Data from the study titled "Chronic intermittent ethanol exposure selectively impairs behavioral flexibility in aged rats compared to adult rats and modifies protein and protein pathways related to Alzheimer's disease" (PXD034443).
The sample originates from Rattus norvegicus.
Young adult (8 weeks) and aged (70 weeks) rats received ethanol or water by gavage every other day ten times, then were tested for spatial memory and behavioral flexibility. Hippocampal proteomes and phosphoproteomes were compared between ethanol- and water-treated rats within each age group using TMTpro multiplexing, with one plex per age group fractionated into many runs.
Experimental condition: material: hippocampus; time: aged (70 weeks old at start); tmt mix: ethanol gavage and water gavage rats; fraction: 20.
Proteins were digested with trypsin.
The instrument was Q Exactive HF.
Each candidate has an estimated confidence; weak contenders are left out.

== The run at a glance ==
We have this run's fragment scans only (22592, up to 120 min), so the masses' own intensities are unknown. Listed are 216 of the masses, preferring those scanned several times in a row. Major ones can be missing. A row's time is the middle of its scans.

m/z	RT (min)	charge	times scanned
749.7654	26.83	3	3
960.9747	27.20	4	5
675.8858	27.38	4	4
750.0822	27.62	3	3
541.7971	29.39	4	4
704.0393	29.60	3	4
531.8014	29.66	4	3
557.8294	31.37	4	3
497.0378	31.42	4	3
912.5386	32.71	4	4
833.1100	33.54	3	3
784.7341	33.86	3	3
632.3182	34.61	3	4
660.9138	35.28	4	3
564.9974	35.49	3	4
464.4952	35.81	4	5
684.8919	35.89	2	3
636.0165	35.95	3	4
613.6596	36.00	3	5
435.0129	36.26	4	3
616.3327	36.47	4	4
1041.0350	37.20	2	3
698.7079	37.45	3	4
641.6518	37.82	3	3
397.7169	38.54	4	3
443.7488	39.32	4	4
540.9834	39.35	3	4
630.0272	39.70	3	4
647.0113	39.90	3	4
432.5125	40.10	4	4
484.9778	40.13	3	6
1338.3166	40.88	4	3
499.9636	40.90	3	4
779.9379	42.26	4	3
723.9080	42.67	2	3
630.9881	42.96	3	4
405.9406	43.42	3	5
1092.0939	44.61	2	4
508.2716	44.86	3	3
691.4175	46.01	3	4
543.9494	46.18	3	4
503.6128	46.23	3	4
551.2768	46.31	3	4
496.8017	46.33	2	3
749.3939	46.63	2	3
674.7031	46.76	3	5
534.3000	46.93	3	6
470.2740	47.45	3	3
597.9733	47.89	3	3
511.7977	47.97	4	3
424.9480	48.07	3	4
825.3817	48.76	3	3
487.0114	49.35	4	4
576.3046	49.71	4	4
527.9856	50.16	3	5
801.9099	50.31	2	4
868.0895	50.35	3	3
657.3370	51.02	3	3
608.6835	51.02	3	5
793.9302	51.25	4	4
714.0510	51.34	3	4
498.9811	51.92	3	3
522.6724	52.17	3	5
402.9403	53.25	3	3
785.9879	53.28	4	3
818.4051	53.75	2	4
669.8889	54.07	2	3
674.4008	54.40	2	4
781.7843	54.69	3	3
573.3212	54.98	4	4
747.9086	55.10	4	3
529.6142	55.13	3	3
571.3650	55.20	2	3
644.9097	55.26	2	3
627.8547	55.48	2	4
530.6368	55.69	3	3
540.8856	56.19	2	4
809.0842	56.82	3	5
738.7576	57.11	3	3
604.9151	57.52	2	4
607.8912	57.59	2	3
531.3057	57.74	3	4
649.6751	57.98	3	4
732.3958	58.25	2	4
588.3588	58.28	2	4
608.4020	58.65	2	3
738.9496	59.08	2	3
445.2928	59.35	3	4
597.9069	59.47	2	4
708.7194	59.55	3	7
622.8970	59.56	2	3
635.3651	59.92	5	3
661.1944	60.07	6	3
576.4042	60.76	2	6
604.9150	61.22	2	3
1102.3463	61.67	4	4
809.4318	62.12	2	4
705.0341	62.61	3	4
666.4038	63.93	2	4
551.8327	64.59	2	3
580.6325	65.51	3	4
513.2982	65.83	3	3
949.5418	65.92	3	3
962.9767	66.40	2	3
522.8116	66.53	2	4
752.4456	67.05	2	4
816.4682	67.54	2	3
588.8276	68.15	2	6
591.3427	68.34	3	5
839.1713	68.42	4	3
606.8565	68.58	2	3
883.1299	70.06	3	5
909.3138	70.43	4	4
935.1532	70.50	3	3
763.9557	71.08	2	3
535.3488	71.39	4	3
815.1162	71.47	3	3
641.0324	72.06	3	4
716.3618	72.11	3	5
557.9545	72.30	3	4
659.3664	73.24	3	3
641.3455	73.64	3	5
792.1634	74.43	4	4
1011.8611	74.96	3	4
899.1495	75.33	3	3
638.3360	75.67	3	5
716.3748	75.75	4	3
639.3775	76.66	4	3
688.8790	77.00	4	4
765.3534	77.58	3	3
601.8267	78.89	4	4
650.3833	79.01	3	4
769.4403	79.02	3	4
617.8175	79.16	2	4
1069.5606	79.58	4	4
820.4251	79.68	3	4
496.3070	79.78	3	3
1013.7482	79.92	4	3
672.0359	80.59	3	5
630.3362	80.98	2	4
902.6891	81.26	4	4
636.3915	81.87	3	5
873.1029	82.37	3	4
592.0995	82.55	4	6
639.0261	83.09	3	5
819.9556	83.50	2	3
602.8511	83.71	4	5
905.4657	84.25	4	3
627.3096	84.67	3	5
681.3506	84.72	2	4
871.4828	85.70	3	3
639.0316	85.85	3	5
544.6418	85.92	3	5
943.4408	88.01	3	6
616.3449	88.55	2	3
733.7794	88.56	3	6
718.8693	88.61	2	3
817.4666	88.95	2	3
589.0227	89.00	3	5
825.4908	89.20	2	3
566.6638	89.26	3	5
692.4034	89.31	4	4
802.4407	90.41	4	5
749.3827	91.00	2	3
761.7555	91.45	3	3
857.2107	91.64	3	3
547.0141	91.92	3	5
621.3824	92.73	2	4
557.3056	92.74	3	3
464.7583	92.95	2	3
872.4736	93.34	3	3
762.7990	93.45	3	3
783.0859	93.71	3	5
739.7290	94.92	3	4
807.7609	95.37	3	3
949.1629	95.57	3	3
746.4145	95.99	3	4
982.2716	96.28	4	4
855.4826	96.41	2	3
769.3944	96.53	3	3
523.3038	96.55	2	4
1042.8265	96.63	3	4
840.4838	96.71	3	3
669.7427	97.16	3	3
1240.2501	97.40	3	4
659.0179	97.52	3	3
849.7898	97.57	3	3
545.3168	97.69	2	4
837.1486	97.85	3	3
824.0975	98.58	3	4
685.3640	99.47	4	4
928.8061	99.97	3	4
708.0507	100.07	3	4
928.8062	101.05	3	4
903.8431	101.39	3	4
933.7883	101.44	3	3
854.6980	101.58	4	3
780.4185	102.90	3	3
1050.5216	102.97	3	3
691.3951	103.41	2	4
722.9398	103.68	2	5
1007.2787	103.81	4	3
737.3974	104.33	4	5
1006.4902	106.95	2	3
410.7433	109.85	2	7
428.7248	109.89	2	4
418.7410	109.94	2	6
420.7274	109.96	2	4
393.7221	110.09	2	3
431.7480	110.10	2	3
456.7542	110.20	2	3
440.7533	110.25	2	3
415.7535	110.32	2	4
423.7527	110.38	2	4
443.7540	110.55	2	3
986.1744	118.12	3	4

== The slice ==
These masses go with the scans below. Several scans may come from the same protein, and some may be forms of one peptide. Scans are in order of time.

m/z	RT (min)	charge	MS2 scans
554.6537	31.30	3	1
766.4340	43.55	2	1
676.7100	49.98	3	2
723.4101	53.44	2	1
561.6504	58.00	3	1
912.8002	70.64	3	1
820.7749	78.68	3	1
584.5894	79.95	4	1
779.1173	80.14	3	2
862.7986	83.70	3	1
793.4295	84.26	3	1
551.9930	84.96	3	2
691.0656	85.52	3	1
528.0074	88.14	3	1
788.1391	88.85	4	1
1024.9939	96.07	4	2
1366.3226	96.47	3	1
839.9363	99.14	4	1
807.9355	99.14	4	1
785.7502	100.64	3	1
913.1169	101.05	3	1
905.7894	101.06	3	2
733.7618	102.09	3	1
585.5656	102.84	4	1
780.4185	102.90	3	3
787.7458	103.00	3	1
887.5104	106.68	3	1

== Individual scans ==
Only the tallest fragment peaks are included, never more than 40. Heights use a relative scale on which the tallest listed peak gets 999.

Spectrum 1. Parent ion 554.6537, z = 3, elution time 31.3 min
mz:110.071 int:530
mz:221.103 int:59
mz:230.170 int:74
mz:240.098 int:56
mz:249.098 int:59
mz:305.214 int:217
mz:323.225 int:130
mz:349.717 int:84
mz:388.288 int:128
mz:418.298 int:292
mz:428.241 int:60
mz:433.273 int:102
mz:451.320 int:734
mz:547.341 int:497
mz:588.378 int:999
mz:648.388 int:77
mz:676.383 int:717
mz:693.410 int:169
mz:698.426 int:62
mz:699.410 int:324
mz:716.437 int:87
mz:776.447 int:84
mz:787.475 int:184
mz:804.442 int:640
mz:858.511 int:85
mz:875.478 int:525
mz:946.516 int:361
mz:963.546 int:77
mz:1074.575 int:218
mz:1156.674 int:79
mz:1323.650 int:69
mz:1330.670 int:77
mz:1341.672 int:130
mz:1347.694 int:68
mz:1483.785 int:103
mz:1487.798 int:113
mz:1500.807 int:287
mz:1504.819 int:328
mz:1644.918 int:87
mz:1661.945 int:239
Annotation: y1 +K(+304.21) 451.320; y2 +H 588.378; y3 +Q 716.437; y4 +A 787.475; y5 +A 858.511; b1 +(+304.21)-L 418.298; b2 +E 547.341; b3 +E 676.383; b4 +Q 804.442; b5 +A 875.478; b6 +A 946.516; b7 +Q 1074.575; y3-H2O 698.426; y3-NH3 699.410; a3 648.388; a4 776.447; precursor 1661.945; Imm-H 110.071; cleaved tag 305.214
Assignment: (+304.21)-LEEQAAQHK(+304.21) (prob. 99%)
Protein: Plectin (Plec, P30427)

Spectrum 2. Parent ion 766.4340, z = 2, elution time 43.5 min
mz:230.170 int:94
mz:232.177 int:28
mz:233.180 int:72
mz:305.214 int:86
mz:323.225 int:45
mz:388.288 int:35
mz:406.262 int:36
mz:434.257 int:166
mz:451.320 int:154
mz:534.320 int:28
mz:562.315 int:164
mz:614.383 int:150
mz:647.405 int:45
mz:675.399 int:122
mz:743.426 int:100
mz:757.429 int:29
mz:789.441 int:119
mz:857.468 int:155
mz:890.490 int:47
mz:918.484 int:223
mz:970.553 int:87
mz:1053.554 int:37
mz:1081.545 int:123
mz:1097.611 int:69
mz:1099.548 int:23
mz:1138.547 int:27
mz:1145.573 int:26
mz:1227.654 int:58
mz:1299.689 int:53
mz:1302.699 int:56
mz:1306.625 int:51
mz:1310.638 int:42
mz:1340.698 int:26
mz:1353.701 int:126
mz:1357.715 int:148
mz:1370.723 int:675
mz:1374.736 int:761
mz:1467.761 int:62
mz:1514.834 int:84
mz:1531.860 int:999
Annotation: y1 +K(+304.21) 451.320; y2 +Y 614.383; y3 +E 743.426; y4 +N 857.468; y5 +L 970.553; b1 +(+304.21)-E 434.257; b2 +Q 562.315; b3 +L 675.399; b4 +N 789.441; b5 +E 918.484; b6 +Y 1081.545; a1 406.262; a2 534.320; a3 647.405; a5 890.490; a6 1053.554; precursor-H2O^2 757.429; precursor 1531.860; cleaved tag 305.214
Assignment: (+304.21)-EQLNEYK(+304.21) (prob. 95%); (+304.21)-EQINEYK(+304.21) (prob. 5%)
Protein: Plectin (Plec, P30427)

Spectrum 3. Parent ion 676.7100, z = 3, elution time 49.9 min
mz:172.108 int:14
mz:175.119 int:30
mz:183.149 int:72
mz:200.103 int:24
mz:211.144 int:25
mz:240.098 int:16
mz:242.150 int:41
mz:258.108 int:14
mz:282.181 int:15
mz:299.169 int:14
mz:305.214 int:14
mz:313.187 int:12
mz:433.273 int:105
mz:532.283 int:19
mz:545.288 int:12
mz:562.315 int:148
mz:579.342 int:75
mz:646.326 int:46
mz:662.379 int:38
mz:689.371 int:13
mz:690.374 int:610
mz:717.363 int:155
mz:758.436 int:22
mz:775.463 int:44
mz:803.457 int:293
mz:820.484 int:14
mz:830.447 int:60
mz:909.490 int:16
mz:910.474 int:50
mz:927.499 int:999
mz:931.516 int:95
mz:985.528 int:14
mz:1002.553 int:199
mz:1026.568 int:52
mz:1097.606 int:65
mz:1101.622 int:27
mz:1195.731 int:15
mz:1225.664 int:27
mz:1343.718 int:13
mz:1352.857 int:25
Annotation: y1 +R 175.119; y5 532.283; y6 +N 646.326; y7 +A 717.363; y8 +I 830.447; y9 +P 927.499; y10 +V 1026.568; y11 +A 1097.606; y12 +Q 1225.664; b1 +(+304.21)-Q 433.273; b2 +E 562.315; b3 +Q 690.374; b4 +I 803.457; b5 +Q 931.516; b6 +A 1002.553; b7 +V 1101.622; y9-H2O 909.490; y9-NH3 910.474; b2-NH3 545.288; b6-NH3 985.528; a3 662.379; a4 775.463; internal QA-CO 172.108; internal PI-CO 183.149; internal QA 200.103; internal PI 211.144; internal EQ-H2O 240.098; internal QI 242.150; internal EQ 258.108; internal PIA 282.181; internal QAV 299.169; internal IQA 313.187; cleaved tag 305.214
Assignment: (+304.21)-QEQIQAVPIANSQAAR (prob. 99%)
Protein: Plectin (Plec, P30427)

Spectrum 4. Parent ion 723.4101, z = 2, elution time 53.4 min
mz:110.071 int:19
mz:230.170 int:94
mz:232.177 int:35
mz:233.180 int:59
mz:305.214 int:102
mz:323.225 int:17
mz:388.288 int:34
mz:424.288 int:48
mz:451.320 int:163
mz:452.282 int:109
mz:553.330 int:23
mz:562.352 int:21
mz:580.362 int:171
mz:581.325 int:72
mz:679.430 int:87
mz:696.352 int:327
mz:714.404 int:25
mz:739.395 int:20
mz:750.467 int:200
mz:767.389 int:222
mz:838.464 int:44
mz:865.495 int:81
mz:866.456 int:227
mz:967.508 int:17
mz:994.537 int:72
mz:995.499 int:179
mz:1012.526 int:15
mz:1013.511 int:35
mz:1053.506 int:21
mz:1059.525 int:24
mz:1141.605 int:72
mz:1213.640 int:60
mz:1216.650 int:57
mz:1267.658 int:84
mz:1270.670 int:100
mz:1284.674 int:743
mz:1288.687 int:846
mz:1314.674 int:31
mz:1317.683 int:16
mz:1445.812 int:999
Annotation: y1 +K(+304.21) 451.320; y2 +E 580.362; y3 +V 679.430; y4 +A 750.467; y5 +D 865.495; y6 +E 994.537; b1 +(+304.21)-F 452.282; b2 +E 581.325; b3 +D 696.352; b4 +A 767.389; b5 +V 866.456; b6 +E 995.499; y2-H2O 562.352; a1 424.288; a2 553.330; a4 739.395; a5 838.464; a6 967.508; precursor-H2O^2 714.404; precursor 1445.812; cleaved tag 305.214
Assignment: (+304.21)-FEDAVEK(+304.21) (prob. 99%)
Protein: Coatomer subunit alpha (Copa, G3V6T1)

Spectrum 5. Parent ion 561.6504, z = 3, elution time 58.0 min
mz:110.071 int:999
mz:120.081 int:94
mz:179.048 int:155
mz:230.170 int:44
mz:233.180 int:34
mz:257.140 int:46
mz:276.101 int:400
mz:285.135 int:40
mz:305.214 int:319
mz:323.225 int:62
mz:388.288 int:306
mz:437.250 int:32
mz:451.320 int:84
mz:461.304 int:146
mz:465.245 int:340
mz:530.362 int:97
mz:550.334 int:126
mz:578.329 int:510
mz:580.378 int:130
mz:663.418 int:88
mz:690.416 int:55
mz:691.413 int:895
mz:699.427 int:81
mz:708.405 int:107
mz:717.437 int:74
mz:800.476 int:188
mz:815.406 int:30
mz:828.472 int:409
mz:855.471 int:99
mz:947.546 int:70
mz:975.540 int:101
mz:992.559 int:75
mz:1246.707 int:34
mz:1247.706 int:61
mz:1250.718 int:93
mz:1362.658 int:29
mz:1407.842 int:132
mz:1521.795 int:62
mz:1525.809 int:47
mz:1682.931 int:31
Annotation: y1 +C(+57.02) 179.048; y2 +P 276.101; y3 +K(+304.21) 708.405; y4 +F 855.471; b1 +(+304.21)-C(+57.02) 465.245; b2 +I 578.329; b3 +L 691.413; b4 +H 828.472; b5 +F 975.540; b6 +K(+304.21) 1407.842; a1 437.250; a2 550.334; a3 663.418; a4 800.476; a5 947.546; precursor 1682.931; internal HF-CO 257.140; internal HF 285.135; internal K(+304.21)P 530.362; internal FK(+304.21) 580.378; internal HFK(+304.21) 717.437; Imm-H 110.071; Imm-F 120.081; cleaved tag 305.214
Assignment: (+304.21)-C(+57.02)ILHFK(+304.21)PC(+57.02) (prob. 99%)
Protein: Oxysterol-binding protein (Osbpl2, A6KMB6)

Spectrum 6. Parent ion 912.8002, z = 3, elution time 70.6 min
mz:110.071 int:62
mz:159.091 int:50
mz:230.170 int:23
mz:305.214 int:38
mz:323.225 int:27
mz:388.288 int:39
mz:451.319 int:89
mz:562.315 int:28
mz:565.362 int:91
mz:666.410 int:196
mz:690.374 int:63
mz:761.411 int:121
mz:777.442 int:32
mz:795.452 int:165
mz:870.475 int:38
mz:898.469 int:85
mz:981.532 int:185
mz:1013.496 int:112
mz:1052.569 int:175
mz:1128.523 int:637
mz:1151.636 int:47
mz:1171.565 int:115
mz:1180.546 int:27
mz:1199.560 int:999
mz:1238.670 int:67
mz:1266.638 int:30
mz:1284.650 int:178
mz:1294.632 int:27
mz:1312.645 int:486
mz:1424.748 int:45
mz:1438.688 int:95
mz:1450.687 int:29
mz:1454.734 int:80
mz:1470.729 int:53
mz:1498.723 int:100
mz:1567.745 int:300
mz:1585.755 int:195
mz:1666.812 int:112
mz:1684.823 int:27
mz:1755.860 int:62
Annotation: y1 +K(+304.21) 451.319; y2 +N 565.362; y3 +T 666.410; y4 +E 795.452; y5 +W 981.532; y6 +A 1052.569; y7 +V 1151.636; y8 +S 1238.670; y9 +W 1424.748; b2 +(+304.21)-QE 562.315; b3 +Q 690.374; b4 +A 761.411; b5 +H 898.469; b6 +D 1013.496; b7 +D 1128.523; b8 +A 1199.560; b9 +I 1312.645; b10 +W 1498.723; b11 +S 1585.755; b12 +V 1684.823; b13 +A 1755.860; y4-H2O 777.442; b9-H2O 1294.632; b11-H2O 1567.745; b12-H2O 1666.812; a5 870.475; a8 1171.565; a9 1284.650; a10 1470.729; Imm-H 110.071; Imm-W 159.091; cleaved tag 305.214
Assignment: (+304.21)-QEQAHDDAIWSVAWETNK(+304.21) (prob. 99%)
Protein: Superkiller complex protein 8 (Skic8, Q4V7A0)

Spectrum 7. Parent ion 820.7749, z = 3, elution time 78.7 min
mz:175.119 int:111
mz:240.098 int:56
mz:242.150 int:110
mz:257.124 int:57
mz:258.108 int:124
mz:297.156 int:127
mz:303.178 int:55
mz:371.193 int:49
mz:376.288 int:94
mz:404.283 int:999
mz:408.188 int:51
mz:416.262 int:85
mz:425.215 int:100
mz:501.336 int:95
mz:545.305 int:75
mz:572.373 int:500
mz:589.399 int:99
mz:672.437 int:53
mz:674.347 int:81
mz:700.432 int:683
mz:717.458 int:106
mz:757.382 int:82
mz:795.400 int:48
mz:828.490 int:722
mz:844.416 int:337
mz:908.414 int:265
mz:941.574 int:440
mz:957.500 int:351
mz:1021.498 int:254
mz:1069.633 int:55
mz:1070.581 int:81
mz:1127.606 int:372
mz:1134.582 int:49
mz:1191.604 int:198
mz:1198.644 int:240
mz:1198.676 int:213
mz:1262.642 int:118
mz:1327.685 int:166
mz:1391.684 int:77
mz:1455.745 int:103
Annotation: y1 +R 175.119; y2 +Q 303.178; y3 +L 416.262; y4 +E 545.305; y5 +E 674.347; y7 +SM(+15.99) 908.414; y8 +L 1021.498; y9 +I 1134.582; y10 +G 1191.604; y11 +A 1262.642; y12 +E 1391.684; b1 +(+304.21)-V 404.283; b2 +P 501.336; b3 +A 572.373; b4 +Q 700.432; b5 +Q 828.490; b6 +L 941.574; b7 +Q 1069.633; b8 +E 1198.676; y6-CH4SO 757.382; y7-CH4SO 844.416; y8-CH4SO 957.500; y9-CH4SO 1070.581; y10-CH4SO 1127.606; y11-CH4SO 1198.644; y12-CH4SO 1327.685; y13-CH4SO 1455.745; a1 376.288; a4 672.437; internal QE-H2O 240.098; internal QL 242.150; internal QQ 257.124; internal QE 258.108; internal PAQ 297.156; internal LQE 371.193; internal PAQQ 425.215
Assignment: (+304.21)-VPAQQLQEAGILSM(+15.99)EELQR (prob. 99%)
Protein: Plectin (Plec, P30427)

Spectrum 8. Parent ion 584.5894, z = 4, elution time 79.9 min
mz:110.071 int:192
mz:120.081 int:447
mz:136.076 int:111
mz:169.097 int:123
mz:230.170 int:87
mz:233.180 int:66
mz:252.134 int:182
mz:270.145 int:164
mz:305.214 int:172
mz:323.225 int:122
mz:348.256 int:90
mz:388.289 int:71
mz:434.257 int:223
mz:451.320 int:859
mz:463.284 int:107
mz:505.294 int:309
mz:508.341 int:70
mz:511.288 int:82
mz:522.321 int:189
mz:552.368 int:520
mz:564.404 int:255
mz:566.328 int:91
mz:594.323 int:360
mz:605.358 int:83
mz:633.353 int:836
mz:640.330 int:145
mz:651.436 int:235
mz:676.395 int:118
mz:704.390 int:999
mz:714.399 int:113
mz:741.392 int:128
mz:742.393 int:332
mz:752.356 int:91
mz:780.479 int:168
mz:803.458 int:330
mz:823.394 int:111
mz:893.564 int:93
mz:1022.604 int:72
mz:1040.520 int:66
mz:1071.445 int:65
Annotation: y1 +K(+304.21) 451.320; y2 +T 552.368; y3 +V 651.436; y4 +E 780.479; y5 +L 893.564; y6 +E 1022.604; b1 +(+304.21)-E 434.257; b2 +A 505.294; b3 +Q 633.353; b4 +A 704.390; b5 +V 803.458; a3 605.358; a4 676.395; internal PA 169.097; internal PAT-H2O 252.134; internal PAT 270.145; internal PATLQ 511.288; internal PATLQE 640.330; cleaved tag 305.214
Assignment: (+304.21)-EAQAVPATLQELEVTK(+304.21) (prob. 99%)
Protein: Plectin (Plec, P30427)

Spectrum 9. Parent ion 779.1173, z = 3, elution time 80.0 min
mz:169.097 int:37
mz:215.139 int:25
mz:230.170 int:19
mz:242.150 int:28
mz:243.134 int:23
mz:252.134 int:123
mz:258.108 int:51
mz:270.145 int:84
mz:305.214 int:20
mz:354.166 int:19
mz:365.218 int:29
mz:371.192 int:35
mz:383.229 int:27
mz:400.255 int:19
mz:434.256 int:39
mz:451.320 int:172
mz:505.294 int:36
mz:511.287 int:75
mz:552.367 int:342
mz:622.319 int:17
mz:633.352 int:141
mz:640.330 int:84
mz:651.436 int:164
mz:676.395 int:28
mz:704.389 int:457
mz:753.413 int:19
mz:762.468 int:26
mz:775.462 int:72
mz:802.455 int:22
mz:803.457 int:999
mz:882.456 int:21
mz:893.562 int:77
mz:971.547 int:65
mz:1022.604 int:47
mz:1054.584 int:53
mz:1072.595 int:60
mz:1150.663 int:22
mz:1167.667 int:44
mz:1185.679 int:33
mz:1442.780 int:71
Same neutral mass as scan 8, in a different charge state and at about the same time. Shared peaks include that scan's b3, b4, b5, y1, y2, y3, y5 and y6.
Annotation: y1 +K(+304.21) 451.320; y2 +T 552.367; y3 +V 651.436; y5 +LE 893.562; y6 +E 1022.604; y7 +Q 1150.663; b1 +(+304.21)-E 434.256; b2 +A 505.294; b3 +Q 633.352; b4 +A 704.389; b5 +V 803.457; b7 +PA 971.547; b8 +T 1072.595; b9 +L 1185.679; b11 +QE 1442.780; y4-H2O 762.468; b8-H2O 1054.584; b9-H2O 1167.667; a4 676.395; a5 775.462; internal PA 169.097; internal TL 215.139; internal LQ 242.150; internal EL 243.134; internal PAT-H2O 252.134; internal QE 258.108; internal PAT 270.145; internal LQE 371.192; internal PATL 383.229; internal PATLQ 511.287; internal PATLQE 640.330; cleaved tag 305.214
Assignment: (+304.21)-EAQAVPATLQELEVTK(+304.21) (prob. 99%)
Protein: Plectin (Plec, P30427)

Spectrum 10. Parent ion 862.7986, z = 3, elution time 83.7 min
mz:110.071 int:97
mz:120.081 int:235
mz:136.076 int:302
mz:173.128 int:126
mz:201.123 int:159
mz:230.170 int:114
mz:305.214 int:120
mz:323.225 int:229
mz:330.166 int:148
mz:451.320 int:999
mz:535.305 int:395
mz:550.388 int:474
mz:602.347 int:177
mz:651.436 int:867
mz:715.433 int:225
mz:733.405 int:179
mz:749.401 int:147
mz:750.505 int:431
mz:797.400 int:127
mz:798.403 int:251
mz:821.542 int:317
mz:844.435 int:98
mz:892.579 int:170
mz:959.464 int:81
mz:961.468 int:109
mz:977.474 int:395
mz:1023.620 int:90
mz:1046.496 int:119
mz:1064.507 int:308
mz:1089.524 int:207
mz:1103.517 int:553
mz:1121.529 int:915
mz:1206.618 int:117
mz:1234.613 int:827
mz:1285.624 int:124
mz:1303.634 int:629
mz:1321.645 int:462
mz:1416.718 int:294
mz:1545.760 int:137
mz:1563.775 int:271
Annotation: y1 +K(+304.21) 451.320; y2 +V 550.388; y3 +T 651.436; y4 +V 750.505; y5 +A 821.542; y6 +A 892.579; y7 +M 1023.620; b2 +(+304.21)-TE 535.305; b4 +PT 733.405; b6 +ED 977.474; b7 +S 1064.507; b8 +G 1121.529; b9 +I 1234.613; b10 +S 1321.645; b12 +LE 1563.775; b5-H2O 844.435; b6-H2O 959.464; b7-H2O 1046.496; b8-H2O 1103.517; b10-H2O 1303.634; b11-H2O 1416.718; b12-H2O 1545.760; a9 1206.618; internal IS-CO 173.128; internal IS 201.123; internal SLE 330.166; cleaved tag 305.214
Assignment: (+304.21)-TEPTEDSGISLEMAAVTVK(+304.21) (prob. 99%)
Protein: General transcription factor II-I (Gtf2i, Q5U2Y1)

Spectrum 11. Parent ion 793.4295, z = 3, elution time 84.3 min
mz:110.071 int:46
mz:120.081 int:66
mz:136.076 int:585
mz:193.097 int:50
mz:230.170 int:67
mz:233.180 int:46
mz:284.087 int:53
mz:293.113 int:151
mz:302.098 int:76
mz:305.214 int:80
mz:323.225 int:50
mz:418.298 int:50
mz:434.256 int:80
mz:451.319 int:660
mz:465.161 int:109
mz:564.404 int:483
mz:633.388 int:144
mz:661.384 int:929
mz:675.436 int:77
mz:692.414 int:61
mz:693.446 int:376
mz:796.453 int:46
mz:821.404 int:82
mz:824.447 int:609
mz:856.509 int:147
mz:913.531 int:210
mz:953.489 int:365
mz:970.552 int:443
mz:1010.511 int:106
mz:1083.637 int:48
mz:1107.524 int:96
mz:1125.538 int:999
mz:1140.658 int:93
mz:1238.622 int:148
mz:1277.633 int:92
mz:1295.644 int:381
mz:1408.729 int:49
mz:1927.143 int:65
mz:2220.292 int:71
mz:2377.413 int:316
Annotation: y1 +K(+304.21) 451.319; y2 +L 564.404; y3 +E 693.446; y4 +Y 856.509; y5 +G 913.531; y6 +G 970.552; y7 +L 1083.637; y8 +G 1140.658; b1 +(+304.21)-E 434.256; b3 +NI 661.384; b4 +Y 824.447; b5 +E 953.489; b6 +G 1010.511; b7 +D 1125.538; b8 +L 1238.622; b9 +G 1295.644; b10 +L 1408.729; y3-H2O 675.436; b7-H2O 1107.524; b9-H2O 1277.633; a3 633.388; a4 796.453; internal EGD-H2O 284.087; internal YE 293.113; internal EGD 302.098; internal YEGD 465.161; Imm-Y 136.076; cleaved tag 305.214
Assignment: (+304.21)-ENIYEGDLGLGGYELK(+304.21) (prob. 99%)
Protein: Sodium/hydrogen exchanger 9 (Slc9a9, D4A7H1)

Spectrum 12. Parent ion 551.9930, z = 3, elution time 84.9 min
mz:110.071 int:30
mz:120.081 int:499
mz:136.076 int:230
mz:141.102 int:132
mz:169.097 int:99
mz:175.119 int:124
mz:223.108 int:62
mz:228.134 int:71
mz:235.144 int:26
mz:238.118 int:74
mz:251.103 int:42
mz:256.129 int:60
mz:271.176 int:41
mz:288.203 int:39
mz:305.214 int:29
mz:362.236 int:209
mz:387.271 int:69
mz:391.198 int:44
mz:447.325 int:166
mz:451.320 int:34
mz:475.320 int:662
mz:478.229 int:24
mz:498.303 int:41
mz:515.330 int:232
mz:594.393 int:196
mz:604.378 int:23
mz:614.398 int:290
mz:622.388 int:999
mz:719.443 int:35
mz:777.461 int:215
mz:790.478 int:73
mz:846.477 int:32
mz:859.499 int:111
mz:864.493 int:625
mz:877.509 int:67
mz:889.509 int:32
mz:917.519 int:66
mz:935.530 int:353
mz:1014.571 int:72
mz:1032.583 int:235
Annotation: y1 +R 175.119; y2 +I 288.203; y3 +V 387.271; y4 +Q 515.330; y5 +V 614.398; y6 +Y 777.461; y7 +S 864.493; y8 +A 935.530; y9 +P 1032.583; b1 +(+304.21)-G 362.236; b2 +L 475.320; b3 +F 622.388; b4 +P 719.443; b5 +A 790.478; b6 +S 877.509; y2-NH3 271.176; y4-NH3 498.303; y7-H2O 846.477; y8-H2O 917.519; y9-H2O 1014.571; b3-H2O 604.378; b6-H2O 859.499; a2 447.325; a3 594.393; internal PA-CO 141.102; internal PA 169.097; internal SY-CO 223.108; internal VQ 228.134; internal PAS-H2O 238.118; internal SY 251.103; internal PAS 256.129; internal YVQ 391.198; internal SYVQ 478.229; Imm-F 120.081; Imm-Y 136.076; cleaved tag 305.214
Assignment: (+304.21)-GLFPASYVQVIR (prob. 99%)
Protein: Sorting nexin (Snx18, D3ZZ38)

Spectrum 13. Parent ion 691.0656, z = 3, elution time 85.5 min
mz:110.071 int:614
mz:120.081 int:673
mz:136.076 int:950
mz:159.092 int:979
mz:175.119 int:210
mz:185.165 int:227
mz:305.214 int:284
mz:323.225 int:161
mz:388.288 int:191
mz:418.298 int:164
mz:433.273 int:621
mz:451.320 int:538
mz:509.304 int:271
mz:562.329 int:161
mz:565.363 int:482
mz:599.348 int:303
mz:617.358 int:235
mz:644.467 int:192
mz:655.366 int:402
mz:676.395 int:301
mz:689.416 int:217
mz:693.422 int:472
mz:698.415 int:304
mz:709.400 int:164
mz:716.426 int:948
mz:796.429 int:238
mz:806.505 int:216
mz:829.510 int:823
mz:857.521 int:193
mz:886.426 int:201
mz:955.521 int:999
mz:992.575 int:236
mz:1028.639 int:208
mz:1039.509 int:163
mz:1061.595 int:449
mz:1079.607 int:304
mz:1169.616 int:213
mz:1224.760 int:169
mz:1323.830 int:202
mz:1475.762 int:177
Annotation: y1 +K(+304.21) 451.320; y2 +N 565.363; y3 +Q 693.422; y4 +I 806.505; b1 +(+304.21)-Q 433.273; b3 +PS 617.358; b4 +V 716.426; b5 +L 829.510; b6 +Y 992.575; b7 +S 1079.607; y3-NH3 676.395; b3-H2O 599.348; b4-H2O 698.415; b7-H2O 1061.595; Imm-Y 136.076; Imm-W 159.092; cleaved tag 305.214
Assignment: (+304.21)-QPSVLYSWIQNK(+304.21) (prob. 99%)
Protein: Nucleoporin NDC1 (Ndc1, Q6AXN4)

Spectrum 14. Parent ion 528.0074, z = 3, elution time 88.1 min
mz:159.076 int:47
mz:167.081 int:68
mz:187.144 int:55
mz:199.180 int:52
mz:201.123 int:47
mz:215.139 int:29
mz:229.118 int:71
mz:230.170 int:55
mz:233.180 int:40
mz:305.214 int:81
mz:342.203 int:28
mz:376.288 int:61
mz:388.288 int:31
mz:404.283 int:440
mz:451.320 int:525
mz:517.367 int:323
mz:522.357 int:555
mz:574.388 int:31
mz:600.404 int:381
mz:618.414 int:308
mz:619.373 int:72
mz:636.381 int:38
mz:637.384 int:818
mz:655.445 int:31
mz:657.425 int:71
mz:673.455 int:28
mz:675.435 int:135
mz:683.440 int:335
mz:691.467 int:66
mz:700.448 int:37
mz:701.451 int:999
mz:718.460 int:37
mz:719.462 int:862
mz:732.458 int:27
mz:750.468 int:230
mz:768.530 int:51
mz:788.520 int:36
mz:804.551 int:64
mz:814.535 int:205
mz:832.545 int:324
Annotation: y1 +K(+304.21) 451.320; y2 +A 522.357; y3 +D 637.384; y4 +L 750.468; b1 +(+304.21)-V 404.283; b2 +L 517.367; b3 +T 618.414; b4 +T 719.462; b5 +L 832.545; y3-H2O 619.373; y4-H2O 732.458; b3-H2O 600.404; b4-H2O 701.451; b5-H2O 814.535; a1 376.288; a4 691.467; a5 804.551; internal LT-CO 187.144; internal LD-CO 201.123; internal LT 215.139; internal LD 229.118; internal LLD 342.203; cleaved tag 305.214
Assignment: (+304.21)-VLTTLLDAK(+304.21) (prob. 99%)
Protein: Protein phosphatase 1F (Ppm1f, Q9WVR7)

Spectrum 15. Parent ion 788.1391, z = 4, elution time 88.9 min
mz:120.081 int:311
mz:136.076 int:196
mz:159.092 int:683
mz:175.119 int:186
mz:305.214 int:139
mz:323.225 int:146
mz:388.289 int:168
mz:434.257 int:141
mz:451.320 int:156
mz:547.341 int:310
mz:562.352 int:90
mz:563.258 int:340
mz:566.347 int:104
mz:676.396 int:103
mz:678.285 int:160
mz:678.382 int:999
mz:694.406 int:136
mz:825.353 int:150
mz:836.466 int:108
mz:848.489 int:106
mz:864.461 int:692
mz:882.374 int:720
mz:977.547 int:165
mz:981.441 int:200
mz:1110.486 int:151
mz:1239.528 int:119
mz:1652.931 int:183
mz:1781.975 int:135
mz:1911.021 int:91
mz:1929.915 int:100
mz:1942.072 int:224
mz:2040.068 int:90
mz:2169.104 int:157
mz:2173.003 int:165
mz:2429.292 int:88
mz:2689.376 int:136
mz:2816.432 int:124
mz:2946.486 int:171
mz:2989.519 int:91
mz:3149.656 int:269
Annotation: y1 +R 175.119; y4 +WSD 563.258; y5 +D 678.285; y6 +F 825.353; y7 +G 882.374; y8 +V 981.441; y9 +E 1110.486; y10 +E 1239.528; y13 +K(+304.21)EE 1929.915; y15 +NE 2173.003; b1 +(+304.21)-E 434.257; b2 +L 547.341; b3 +M 678.382; b4 +W 864.461; b5 +L 977.547; b8 +NEK(+304.21) 1652.931; b9 +E 1781.975; b10 +E 1911.021; b11 +E 2040.068; b12 +E 2169.104; a4 836.466; internal EK(+304.21) 562.352; internal NEK(+304.21) 676.396; Imm-F 120.081; Imm-W 159.092; cleaved tag 305.214
Assignment: (+304.21)-ELMWLNEK(+304.21)EEEEVGFDWSDR (prob. 99%)
Protein: Plectin (Plec, P30427)

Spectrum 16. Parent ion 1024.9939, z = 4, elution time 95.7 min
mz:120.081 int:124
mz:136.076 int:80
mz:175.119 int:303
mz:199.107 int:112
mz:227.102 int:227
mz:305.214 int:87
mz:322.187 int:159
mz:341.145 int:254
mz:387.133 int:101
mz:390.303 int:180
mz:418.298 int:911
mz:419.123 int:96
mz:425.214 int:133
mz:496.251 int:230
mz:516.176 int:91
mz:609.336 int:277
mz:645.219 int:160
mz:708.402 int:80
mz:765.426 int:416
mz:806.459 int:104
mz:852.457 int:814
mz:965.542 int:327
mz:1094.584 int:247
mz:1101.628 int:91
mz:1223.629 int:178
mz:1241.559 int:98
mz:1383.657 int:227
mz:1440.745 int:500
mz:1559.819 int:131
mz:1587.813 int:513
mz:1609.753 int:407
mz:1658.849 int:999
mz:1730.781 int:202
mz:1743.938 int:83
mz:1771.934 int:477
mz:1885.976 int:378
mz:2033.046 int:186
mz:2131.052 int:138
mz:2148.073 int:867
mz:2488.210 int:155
Annotation: y1 +R 175.119; y3 +SY 425.214; y4 +A 496.251; y5 +I 609.336; y6 +V 708.402; y7 +G 765.426; y8 +S 852.457; y9 +I 965.542; y10 +E 1094.584; y11 +E 1223.629; y12 +C(+57.02) 1383.657; y14 +PE 1609.753; b1 +(+304.21)-I 418.298; b7 1101.628; b10 +SHD 1440.745; b11 +F 1587.813; b12 +A 1658.849; b13 +I 1771.934; b14 +N 1885.976; b15 +F 2033.046; b16 +D 2148.073; b19 +PEN 2488.210; b16-NH3 2131.052; a1 390.303; a11 1559.819; a13 1743.938; internal PE-CO 199.107; internal PE 227.102; internal PEN 341.145; internal PEC(+57.02) 387.133; internal EC(+57.02)E 419.123; internal PEC(+57.02)E 516.176; internal PEC(+57.02)EE 645.219; Imm-F 120.081; Imm-Y 136.076; cleaved tag 305.214
Assignment: (+304.21)-IPPNFEVSHDFAINFDPENPEC(+57.02)EEISGVIASYR (prob. 99%)
Protein: Copine-6 (Cpne6, A6KH05)

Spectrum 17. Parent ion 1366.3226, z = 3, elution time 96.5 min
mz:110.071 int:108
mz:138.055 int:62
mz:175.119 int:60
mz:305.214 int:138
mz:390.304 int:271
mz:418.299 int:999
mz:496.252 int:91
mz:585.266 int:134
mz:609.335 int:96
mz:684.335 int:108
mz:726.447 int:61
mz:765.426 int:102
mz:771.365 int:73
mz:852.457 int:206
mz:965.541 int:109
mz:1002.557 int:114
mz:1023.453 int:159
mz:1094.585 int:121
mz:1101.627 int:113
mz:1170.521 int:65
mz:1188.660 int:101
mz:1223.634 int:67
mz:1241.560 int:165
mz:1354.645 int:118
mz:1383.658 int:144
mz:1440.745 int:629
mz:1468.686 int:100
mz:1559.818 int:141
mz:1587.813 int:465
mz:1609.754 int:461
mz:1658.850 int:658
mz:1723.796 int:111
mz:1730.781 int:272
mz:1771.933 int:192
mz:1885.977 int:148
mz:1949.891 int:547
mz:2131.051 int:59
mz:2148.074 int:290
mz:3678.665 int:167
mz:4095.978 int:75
The same neutral mass as scan 16, in a different charge state. Recurring here: that scan's y5, y7, y8, y9, y10, y11, y12 and y14.
Annotation: y1 +R 175.119; y4 +ASY 496.252; y5 +I 609.335; y7 +GV 765.426; y8 +S 852.457; y9 +I 965.541; y10 +E 1094.585; y11 +E 1223.634; y12 +C(+57.02) 1383.658; y14 +PE 1609.754; y15 +N 1723.796; y17 +PE 1949.891; b1 +(+304.21)-I 418.299; b4 +PPN 726.447; b6 +FE 1002.557; b7 +V 1101.627; b8 +S 1188.660; b10 +HD 1440.745; b11 +F 1587.813; b12 +A 1658.850; b13 +I 1771.933; b14 +N 1885.977; b16 +FD 2148.074; b16-NH3 2131.051; a1 390.304; a11 1559.818; internal PPNFE 585.266; internal PPNFEV 684.335; Imm-H 110.071; cleaved tag 305.214
Assignment: (+304.21)-IPPNFEVSHDFAINFDPENPEC(+57.02)EEISGVIASYR (prob. 99%)
Protein: Copine-6 (Cpne6, A6KH05)

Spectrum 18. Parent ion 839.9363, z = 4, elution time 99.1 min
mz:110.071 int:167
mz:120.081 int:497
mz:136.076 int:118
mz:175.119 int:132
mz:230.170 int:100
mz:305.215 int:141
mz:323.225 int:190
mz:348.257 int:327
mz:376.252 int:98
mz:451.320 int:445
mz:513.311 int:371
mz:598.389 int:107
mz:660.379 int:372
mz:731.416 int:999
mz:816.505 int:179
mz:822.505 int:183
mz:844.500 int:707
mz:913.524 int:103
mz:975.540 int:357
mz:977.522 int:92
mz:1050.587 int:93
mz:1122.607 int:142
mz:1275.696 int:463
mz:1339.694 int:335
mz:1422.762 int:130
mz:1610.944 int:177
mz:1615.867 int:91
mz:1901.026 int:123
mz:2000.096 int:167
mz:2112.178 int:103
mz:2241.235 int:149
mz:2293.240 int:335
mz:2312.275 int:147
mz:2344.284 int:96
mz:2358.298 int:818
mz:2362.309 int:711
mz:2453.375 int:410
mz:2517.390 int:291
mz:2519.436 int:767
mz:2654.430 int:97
Annotation: y1 +R 175.119; y9 977.522; y12 +PQH 1339.694; b1 +(+304.21)-A 376.252; b2 +H 513.311; b3 +F 660.379; b4 +A 731.416; b5 +I 844.500; b6 +M 975.540; b7 +F 1122.607; y9-CH4SO 913.524; y10-CH4SO 1050.587; y12-CH4SO 1275.696; y13-CH4SO 1422.762; a1 348.257; a5 816.505; Imm-H 110.071; Imm-F 120.081; cleaved tag 305.215
Assignment: (+304.21)-AHFAIMFVGVNMTFFPQHFLGLAGM(+15.99)PR (prob. 90%)
Protein: Cytochrome c oxidase subunit 1 (Mt-co1, P05503)

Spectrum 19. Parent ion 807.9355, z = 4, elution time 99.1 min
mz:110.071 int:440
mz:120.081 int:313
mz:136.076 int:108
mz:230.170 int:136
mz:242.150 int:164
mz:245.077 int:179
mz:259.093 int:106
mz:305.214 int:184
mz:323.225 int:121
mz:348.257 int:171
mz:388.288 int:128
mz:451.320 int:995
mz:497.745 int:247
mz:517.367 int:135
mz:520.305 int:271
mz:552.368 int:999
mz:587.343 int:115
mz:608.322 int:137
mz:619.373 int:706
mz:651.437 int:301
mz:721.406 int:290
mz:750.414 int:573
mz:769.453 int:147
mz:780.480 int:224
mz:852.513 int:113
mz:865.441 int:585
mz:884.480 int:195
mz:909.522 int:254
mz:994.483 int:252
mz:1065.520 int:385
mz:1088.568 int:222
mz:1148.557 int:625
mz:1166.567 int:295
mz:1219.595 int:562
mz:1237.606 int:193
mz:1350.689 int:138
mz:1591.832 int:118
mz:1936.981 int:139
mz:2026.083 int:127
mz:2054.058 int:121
Annotation: y1 +K(+304.21) 451.320; y2 +T 552.368; y3 +V 651.437; y4 +E 780.480; y5 +E 909.522; b2 +(+304.21)-SQ 520.305; b3 +V 619.373; b4 +M 750.414; b5 +D 865.441; b6 +E 994.483; b7 +A 1065.520; b8 +T 1166.567; b9 +A 1237.606; b10 +L 1350.689; b12 +QL 1591.832; b8-H2O 1148.557; b9-H2O 1219.595; internal LQ 242.150; internal DE 245.077; internal EE 259.093; cleaved tag 305.214
Assignment: (+304.21)-SQVMDEATALQLQEGLTSIEEVTK(+304.21) (prob. 99%)
Protein: Plectin (Plec, P30427)

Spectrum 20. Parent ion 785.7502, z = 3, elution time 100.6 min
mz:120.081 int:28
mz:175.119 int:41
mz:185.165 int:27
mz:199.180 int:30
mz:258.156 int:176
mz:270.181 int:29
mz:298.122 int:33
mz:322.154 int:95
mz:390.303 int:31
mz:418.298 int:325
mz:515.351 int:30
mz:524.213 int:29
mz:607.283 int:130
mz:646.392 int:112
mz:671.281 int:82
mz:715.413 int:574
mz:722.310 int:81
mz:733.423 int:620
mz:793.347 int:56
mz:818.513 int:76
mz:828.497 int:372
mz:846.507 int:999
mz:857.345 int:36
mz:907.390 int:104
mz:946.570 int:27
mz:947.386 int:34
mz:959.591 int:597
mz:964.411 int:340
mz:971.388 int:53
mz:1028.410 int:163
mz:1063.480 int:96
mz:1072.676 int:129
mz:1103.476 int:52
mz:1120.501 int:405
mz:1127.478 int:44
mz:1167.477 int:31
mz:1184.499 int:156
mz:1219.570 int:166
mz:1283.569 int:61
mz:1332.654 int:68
Annotation: y1 +R 175.119; y2 +M(+15.99) 322.154; y4 +SD 524.213; y5 +F 671.281; y7 +AD 857.345; y8 +N 971.388; y9 +G 1028.410; y10 +V 1127.478; y11 +G 1184.499; y12 +V 1283.569; b1 +(+304.21)-L 418.298; b2 +P 515.351; b3 +M 646.392; b4 +S 733.423; b5 +I 846.507; b6 +I 959.591; b7 +I 1072.676; y2-CH4SO 258.156; y5-CH4SO 607.283; y6-CH4SO 722.310; y7-CH4SO 793.347; y8-CH4SO 907.390; y9-CH4SO 964.411; y10-CH4SO 1063.480; y11-CH4SO 1120.501; y11-NH3 1167.477; y12-CH4SO 1219.570; y13-CH4SO 1332.654; b4-H2O 715.413; b5-H2O 828.497; a1 390.303; a5 818.513; internal IVG 270.181; Imm-F 120.081
Assignment: (+304.21)-LPMSIIIVGVGNADFSDM(+15.99)R (prob. 99%)
Protein: Copine-6 (Cpne6, A6KH05)

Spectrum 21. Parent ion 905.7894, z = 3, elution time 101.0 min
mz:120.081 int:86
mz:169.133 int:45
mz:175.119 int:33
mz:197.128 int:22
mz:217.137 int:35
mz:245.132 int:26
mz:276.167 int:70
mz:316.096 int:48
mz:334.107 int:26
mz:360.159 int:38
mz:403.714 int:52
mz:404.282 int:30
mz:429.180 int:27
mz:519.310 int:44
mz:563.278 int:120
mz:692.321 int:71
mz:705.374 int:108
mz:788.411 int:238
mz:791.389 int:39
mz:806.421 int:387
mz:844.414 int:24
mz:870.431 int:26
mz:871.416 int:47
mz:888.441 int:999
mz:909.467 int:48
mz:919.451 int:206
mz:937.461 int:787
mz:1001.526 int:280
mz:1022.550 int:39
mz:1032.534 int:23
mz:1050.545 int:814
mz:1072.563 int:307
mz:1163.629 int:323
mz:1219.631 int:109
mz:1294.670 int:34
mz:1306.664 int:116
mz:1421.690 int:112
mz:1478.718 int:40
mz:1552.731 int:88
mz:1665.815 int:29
Annotation: y1 +R 175.119; y2 +T 276.167; y5 +GTE 563.278; y6 +E 692.321; y7 +V 791.389; y8 +P 888.441; y9 +L 1001.526; y10 +A 1072.563; y11 +F 1219.631; y12 +S 1306.664; y13 +D 1421.690; y14 +M 1552.731; y15 +I 1665.815; b1 +(+304.21)-V 404.282; b2 +D 519.310; b4 +GE 705.374; b5 +T 806.421; b6 +M 937.461; b7 +I 1050.545; b8 +I 1163.629; b9 +M 1294.670; y8-H2O 870.431; y8-NH3 871.416; b5-H2O 788.411; b6-H2O 919.451; b7-H2O 1032.534; b11-H2O 1478.718; a6 909.467; a7 1022.550; internal PV-CO 169.133; internal PV 197.128; internal MI-CO 217.137; internal MI 245.132; internal MDS-H2O 316.096; internal MDS 334.107; internal IMD 360.159; Imm-F 120.081
Assignment: (+304.21)-VDGETMIIMDSFALPVEGTETR (prob. 99%)
Protein: COP9 signalosome complex subunit 5 (Cops5, F7EUU4)

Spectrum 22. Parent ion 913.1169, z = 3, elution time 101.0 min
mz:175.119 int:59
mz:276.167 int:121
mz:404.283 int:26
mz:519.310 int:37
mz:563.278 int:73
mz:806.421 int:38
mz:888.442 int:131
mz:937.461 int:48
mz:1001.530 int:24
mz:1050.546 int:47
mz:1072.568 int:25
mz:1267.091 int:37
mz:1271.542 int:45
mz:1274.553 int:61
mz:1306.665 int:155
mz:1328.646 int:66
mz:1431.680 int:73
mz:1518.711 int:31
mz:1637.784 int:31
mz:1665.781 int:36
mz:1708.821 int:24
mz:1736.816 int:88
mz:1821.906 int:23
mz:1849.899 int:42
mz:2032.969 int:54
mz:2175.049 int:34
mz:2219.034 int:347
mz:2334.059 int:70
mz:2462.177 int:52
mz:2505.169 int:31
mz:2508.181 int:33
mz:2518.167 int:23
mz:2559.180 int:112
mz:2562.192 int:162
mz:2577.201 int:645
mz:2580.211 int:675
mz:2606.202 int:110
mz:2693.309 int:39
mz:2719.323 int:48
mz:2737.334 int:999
Compared with scan 21, this peptide measures about 21.98 Da heavier. The peaks in common include that scan's b7, y1, y2, y5, y8, y9, y10 and y12.
Annotation: y1 +R 175.119; y2 +T 276.167; y5 +GTE 563.278; y8 +PVE 888.442; y9 +L 1001.530; y10 +A 1072.568; y12 +SF 1306.665; y18 2032.969; y20 +GE 2219.034; y21 +D 2334.059; b1 +(+304.21)-V 404.283; b2 +D 519.310; b5 +GET 806.421; b6 +M 937.461; b7 +I 1050.546; b10 +IMD(+21.98) 1431.680; b11 +S 1518.711; b12 +F 1665.781; b13 +A 1736.816; b14 +L 1849.899; b17 +PVE 2175.049; b20 +GTE 2462.177; a12 1637.784; a13 1708.821; a14 1821.906; precursor 2737.334
Assignment: (+304.21)-VDGETMIIMDSFALPVEGTETR plus a sodium ion in place of a proton (+21.982 Da), site not determined (prob. 90%)
Protein: COP9 signalosome complex subunit 5 (Cops5, F7EUU4)

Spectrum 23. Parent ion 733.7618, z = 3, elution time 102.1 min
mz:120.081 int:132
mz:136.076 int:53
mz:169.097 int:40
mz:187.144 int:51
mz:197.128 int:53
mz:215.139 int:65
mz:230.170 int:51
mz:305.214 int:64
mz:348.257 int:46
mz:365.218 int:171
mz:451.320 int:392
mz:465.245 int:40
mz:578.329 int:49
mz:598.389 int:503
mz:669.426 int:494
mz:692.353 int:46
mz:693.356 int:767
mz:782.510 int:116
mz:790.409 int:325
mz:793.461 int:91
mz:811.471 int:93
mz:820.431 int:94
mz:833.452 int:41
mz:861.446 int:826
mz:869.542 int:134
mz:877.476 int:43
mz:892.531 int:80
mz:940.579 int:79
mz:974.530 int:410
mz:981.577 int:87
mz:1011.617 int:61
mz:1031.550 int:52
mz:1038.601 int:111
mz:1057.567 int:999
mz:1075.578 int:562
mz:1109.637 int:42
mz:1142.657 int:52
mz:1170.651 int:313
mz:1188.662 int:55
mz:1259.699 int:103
Annotation: y1 +K(+304.21) 451.320; y2 +F 598.389; y3 +A 669.426; y4 +L 782.510; y5 +S 869.542; y6 +A 940.579; y7 +A 1011.617; y13^2 811.471; b1 +(+304.21)-C(+57.02) 465.245; b2 +L 578.329; b3 +D 693.356; b4 +P 790.409; b5 +A 861.446; b6 +L 974.530; b7 +T 1075.578; b8 +I 1188.662; b9 +A 1259.699; b7-H2O 1057.567; b8-H2O 1170.651; a5 833.452; internal PA 169.097; internal LT-CO 187.144; internal LT-H2O 197.128; internal LT 215.139; Imm-F 120.081; cleaved tag 305.214
Assignment: (+304.21)-C(+57.02)LDPALTIAASLAFK(+304.21) (prob. 99%)
Protein: RNA helicase (Dhx57, A0A0G2JZH9)

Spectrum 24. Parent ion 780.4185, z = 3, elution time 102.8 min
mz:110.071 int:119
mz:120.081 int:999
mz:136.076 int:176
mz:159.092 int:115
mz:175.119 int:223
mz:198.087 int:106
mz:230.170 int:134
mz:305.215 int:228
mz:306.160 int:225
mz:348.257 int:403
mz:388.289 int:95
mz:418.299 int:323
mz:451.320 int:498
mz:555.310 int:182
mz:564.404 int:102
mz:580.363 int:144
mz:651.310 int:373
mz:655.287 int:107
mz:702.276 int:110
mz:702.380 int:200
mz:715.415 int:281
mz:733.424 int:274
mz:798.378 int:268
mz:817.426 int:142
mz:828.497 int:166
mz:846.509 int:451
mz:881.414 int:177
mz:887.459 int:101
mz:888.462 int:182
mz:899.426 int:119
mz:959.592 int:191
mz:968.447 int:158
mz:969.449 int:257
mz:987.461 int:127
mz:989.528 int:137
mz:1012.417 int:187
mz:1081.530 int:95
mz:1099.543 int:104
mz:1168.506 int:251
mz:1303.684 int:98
Against scan 20, the neutral mass is about 16.00 Da lighter. Shared peaks include scan 20's b1, b4, b5, b6 and y1. Shifted by that mass: that scan's y2 to 306.160, y5 to 655.287, y9 to 1012.417, y11 to 1168.506.
Annotation: y1 +R 175.119; y2 +M 306.160; y5 +FSD 655.287; y9 1012.417; y11 +GV 1168.506; b1 +(+304.21)-L 418.299; b4 +PMS 733.424; b5 +I 846.509; b6 +I 959.592; b4-H2O 715.415; b5-H2O 828.497; Imm-F 120.081; cleaved tag 305.215
Assignment: (+304.21)-LPMSIIIVGVGNADFSDMR (prob. 99%)
Protein: Copine-6 (Cpne6, A6KH05)

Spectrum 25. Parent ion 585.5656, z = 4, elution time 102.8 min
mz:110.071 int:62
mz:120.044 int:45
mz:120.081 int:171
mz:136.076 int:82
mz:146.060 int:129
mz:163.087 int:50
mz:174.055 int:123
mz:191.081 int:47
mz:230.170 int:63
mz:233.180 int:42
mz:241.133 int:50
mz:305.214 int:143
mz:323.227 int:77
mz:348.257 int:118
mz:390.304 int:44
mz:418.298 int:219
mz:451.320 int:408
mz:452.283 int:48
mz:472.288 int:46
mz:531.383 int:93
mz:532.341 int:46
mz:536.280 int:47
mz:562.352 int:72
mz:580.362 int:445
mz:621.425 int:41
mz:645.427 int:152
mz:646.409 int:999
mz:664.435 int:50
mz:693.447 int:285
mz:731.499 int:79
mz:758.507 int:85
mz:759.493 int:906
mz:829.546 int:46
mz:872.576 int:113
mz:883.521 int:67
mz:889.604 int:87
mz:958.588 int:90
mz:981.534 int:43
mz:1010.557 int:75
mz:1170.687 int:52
Annotation: b1 +(+304.21)-L 418.298; a1 390.304; Imm-F 120.081; cleaved tag 305.214
Assignment: (+304.21)-LPMSIIIVGVGNADFSDMR (prob. 60%); something else (prob. 40%)
Protein: Copine-6 (Cpne6, A6KH05), if the peptide is right

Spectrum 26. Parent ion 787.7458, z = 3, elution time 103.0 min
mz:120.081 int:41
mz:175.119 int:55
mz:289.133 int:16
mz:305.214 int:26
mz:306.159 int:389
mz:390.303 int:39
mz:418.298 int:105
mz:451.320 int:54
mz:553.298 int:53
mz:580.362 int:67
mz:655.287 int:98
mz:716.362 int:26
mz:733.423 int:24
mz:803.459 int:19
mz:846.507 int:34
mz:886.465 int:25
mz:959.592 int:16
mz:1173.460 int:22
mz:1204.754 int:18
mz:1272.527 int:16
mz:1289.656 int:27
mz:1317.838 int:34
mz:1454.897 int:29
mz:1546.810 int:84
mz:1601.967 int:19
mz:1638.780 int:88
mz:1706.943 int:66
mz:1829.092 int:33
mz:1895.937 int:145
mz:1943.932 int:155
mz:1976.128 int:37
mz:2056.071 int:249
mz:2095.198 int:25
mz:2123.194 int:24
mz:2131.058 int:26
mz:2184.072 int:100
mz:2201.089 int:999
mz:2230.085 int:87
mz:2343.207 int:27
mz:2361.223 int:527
Annotation: y1 +R 175.119; y2 +M 306.159; y5 +FSD 655.287; y18 1943.932; b1 +(+304.21)-L 418.298; b4 +PMS 733.423; b5 +I 846.507; b6 +I 959.592; b14 1706.943; b17 +FSD 2056.071; y2-NH3 289.133; y11-NH3 1173.460; y12-NH3 1272.527; a1 390.303; precursor 2361.223; Imm-F 120.081; cleaved tag 305.214
Assignment: (+304.21)-LPMSIIIVGVGNADFSDMR with a sodium ion in place of a proton (+21.982 Da); the site is not settled (prob. 40%); something else (prob. 60%)
Protein: Copine-6 (Cpne6, A6KH05), if the peptide is right

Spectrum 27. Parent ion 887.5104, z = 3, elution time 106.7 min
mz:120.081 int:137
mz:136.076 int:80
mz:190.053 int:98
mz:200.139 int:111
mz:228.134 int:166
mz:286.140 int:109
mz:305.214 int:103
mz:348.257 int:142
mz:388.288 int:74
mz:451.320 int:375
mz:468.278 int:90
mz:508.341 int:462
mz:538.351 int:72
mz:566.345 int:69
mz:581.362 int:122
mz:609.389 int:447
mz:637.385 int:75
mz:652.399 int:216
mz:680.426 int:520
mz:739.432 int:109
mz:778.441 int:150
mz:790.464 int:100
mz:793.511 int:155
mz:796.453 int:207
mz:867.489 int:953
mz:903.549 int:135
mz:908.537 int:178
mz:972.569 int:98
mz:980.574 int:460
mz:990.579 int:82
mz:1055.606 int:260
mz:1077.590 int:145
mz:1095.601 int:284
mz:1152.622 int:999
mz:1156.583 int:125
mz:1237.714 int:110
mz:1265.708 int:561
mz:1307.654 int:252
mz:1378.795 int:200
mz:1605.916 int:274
Annotation: y1 +K(+304.21) 451.320; y2 +G 508.341; y3 +T 609.389; y4 +A 680.426; y5 +I 793.511; y6 +D 908.537; y7 +F 1055.606; b1 +(+304.21)-Y 468.278; b2 +L 581.362; b3 +A 652.399; b4 +S 739.432; b5 +G 796.453; b6 +A 867.489; b7 +I 980.574; b8 +D 1095.601; b9 +G 1152.622; b10 +I 1265.708; b11 +I 1378.795; b13 +NI 1605.916; b5-H2O 778.441; b8-H2O 1077.590; a10 1237.714; internal IN-CO 200.139; internal IN 228.134; internal IDG 286.140; Imm-F 120.081; Imm-Y 136.076; cleaved tag 305.214
Assignment: (+304.21)-YLASGAIDGIINIFDIATGK(+304.21) (prob. 99%)
Protein: Superkiller complex protein 8 (Skic8, Q4V7A0)

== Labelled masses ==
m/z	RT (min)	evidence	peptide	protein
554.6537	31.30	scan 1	(+304.21)-LEEQAAQHK(+304.21)	Plec
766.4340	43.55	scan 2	(+304.21)-EQLNEYK(+304.21)	Plec
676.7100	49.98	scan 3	(+304.21)-QEQIQAVPIANSQAAR	Plec
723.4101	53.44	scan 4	(+304.21)-FEDAVEK(+304.21)	Copa
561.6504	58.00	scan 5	(+304.21)-C(+57.02)ILHFK(+304.21)PC(+57.02)	Osbpl2
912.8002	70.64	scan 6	(+304.21)-QEQAHDDAIWSVAWETNK(+304.21)	Skic8
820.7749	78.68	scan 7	(+304.21)-VPAQQLQEAGILSM(+15.99)EELQR	Plec
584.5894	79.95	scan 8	(+304.21)-EAQAVPATLQELEVTK(+304.21)	Plec
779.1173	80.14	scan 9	(+304.21)-EAQAVPATLQELEVTK(+304.21)	Plec
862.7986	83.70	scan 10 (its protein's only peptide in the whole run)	(+304.21)-TEPTEDSGISLEMAAVTVK(+304.21)	Gtf2i (rests on one peptide)
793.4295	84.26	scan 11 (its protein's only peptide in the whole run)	(+304.21)-ENIYEGDLGLGGYELK(+304.21)	Slc9a9 (rests on one peptide)
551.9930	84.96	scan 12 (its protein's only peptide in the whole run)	(+304.21)-GLFPASYVQVIR	Snx18 (rests on one peptide)
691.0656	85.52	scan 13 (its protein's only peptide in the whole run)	(+304.21)-QPSVLYSWIQNK(+304.21)	Ndc1 (rests on one peptide)
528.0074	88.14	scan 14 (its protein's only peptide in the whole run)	(+304.21)-VLTTLLDAK(+304.21)	Ppm1f (rests on one peptide)
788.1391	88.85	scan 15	(+304.21)-ELMWLNEK(+304.21)EEEEVGFDWSDR	Plec
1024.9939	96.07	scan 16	(+304.21)-IPPNFEVSHDFAINFDPENPEC(+57.02)EEISGVIASYR	Cpne6
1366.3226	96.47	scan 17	(+304.21)-IPPNFEVSHDFAINFDPENPEC(+57.02)EEISGVIASYR	Cpne6
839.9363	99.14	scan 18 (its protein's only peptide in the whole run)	(+304.21)-AHFAIMFVGVNMTFFPQHFLGLAGM(+15.99)PR	Mt-co1 (rests on one peptide)
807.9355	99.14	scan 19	(+304.21)-SQVMDEATALQLQEGLTSIEEVTK(+304.21)	Plec
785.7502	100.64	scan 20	(+304.21)-LPMSIIIVGVGNADFSDM(+15.99)R	Cpne6
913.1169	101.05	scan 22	(+304.21)-VDGETMIIMDSFALPVEGTETR with a sodium ion in place of a proton (+21.982 Da); the site is not settled	Cops5
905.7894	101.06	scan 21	(+304.21)-VDGETMIIMDSFALPVEGTETR	Cops5
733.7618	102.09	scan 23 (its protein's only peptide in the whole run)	(+304.21)-C(+57.02)LDPALTIAASLAFK(+304.21)	Dhx57 (rests on one peptide)
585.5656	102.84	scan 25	(+304.21)-LPMSIIIVGVGNADFSDMR (uncertain)	Cpne6, if the peptide is right
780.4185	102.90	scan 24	(+304.21)-LPMSIIIVGVGNADFSDMR	Cpne6
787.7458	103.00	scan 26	(+304.21)-LPMSIIIVGVGNADFSDMR + a sodium ion in place of a proton (+21.982 Da) (site open) (only a guess)	Cpne6, if the peptide is right
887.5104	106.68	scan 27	(+304.21)-YLASGAIDGIINIFDIATGK(+304.21)	Skic8

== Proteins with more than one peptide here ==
- Scans 1, 2, 3, 7, 8, 9, 15 and 19: 7 peptides of Plectin (Plec, P30427). These scans cover residues 768-787, 912-918, 1254-1269, 1370-1385, 2020-2028, 2793-2811 and 4040-4063 of its 4687 residues.
- Scans 6 and 27: 2 peptides of Superkiller complex protein 8 (Skic8, Q4V7A0). These scans cover residues 11-28 and 162-181 of its 305 residues.
- Scans 16, 17, 20 and 24: 2 peptides of Copine-6 (Cpne6, A6KH05). These scans cover residues 366-398 and 462-480 of its 557 residues. Scans 25 and 26 may belong here too.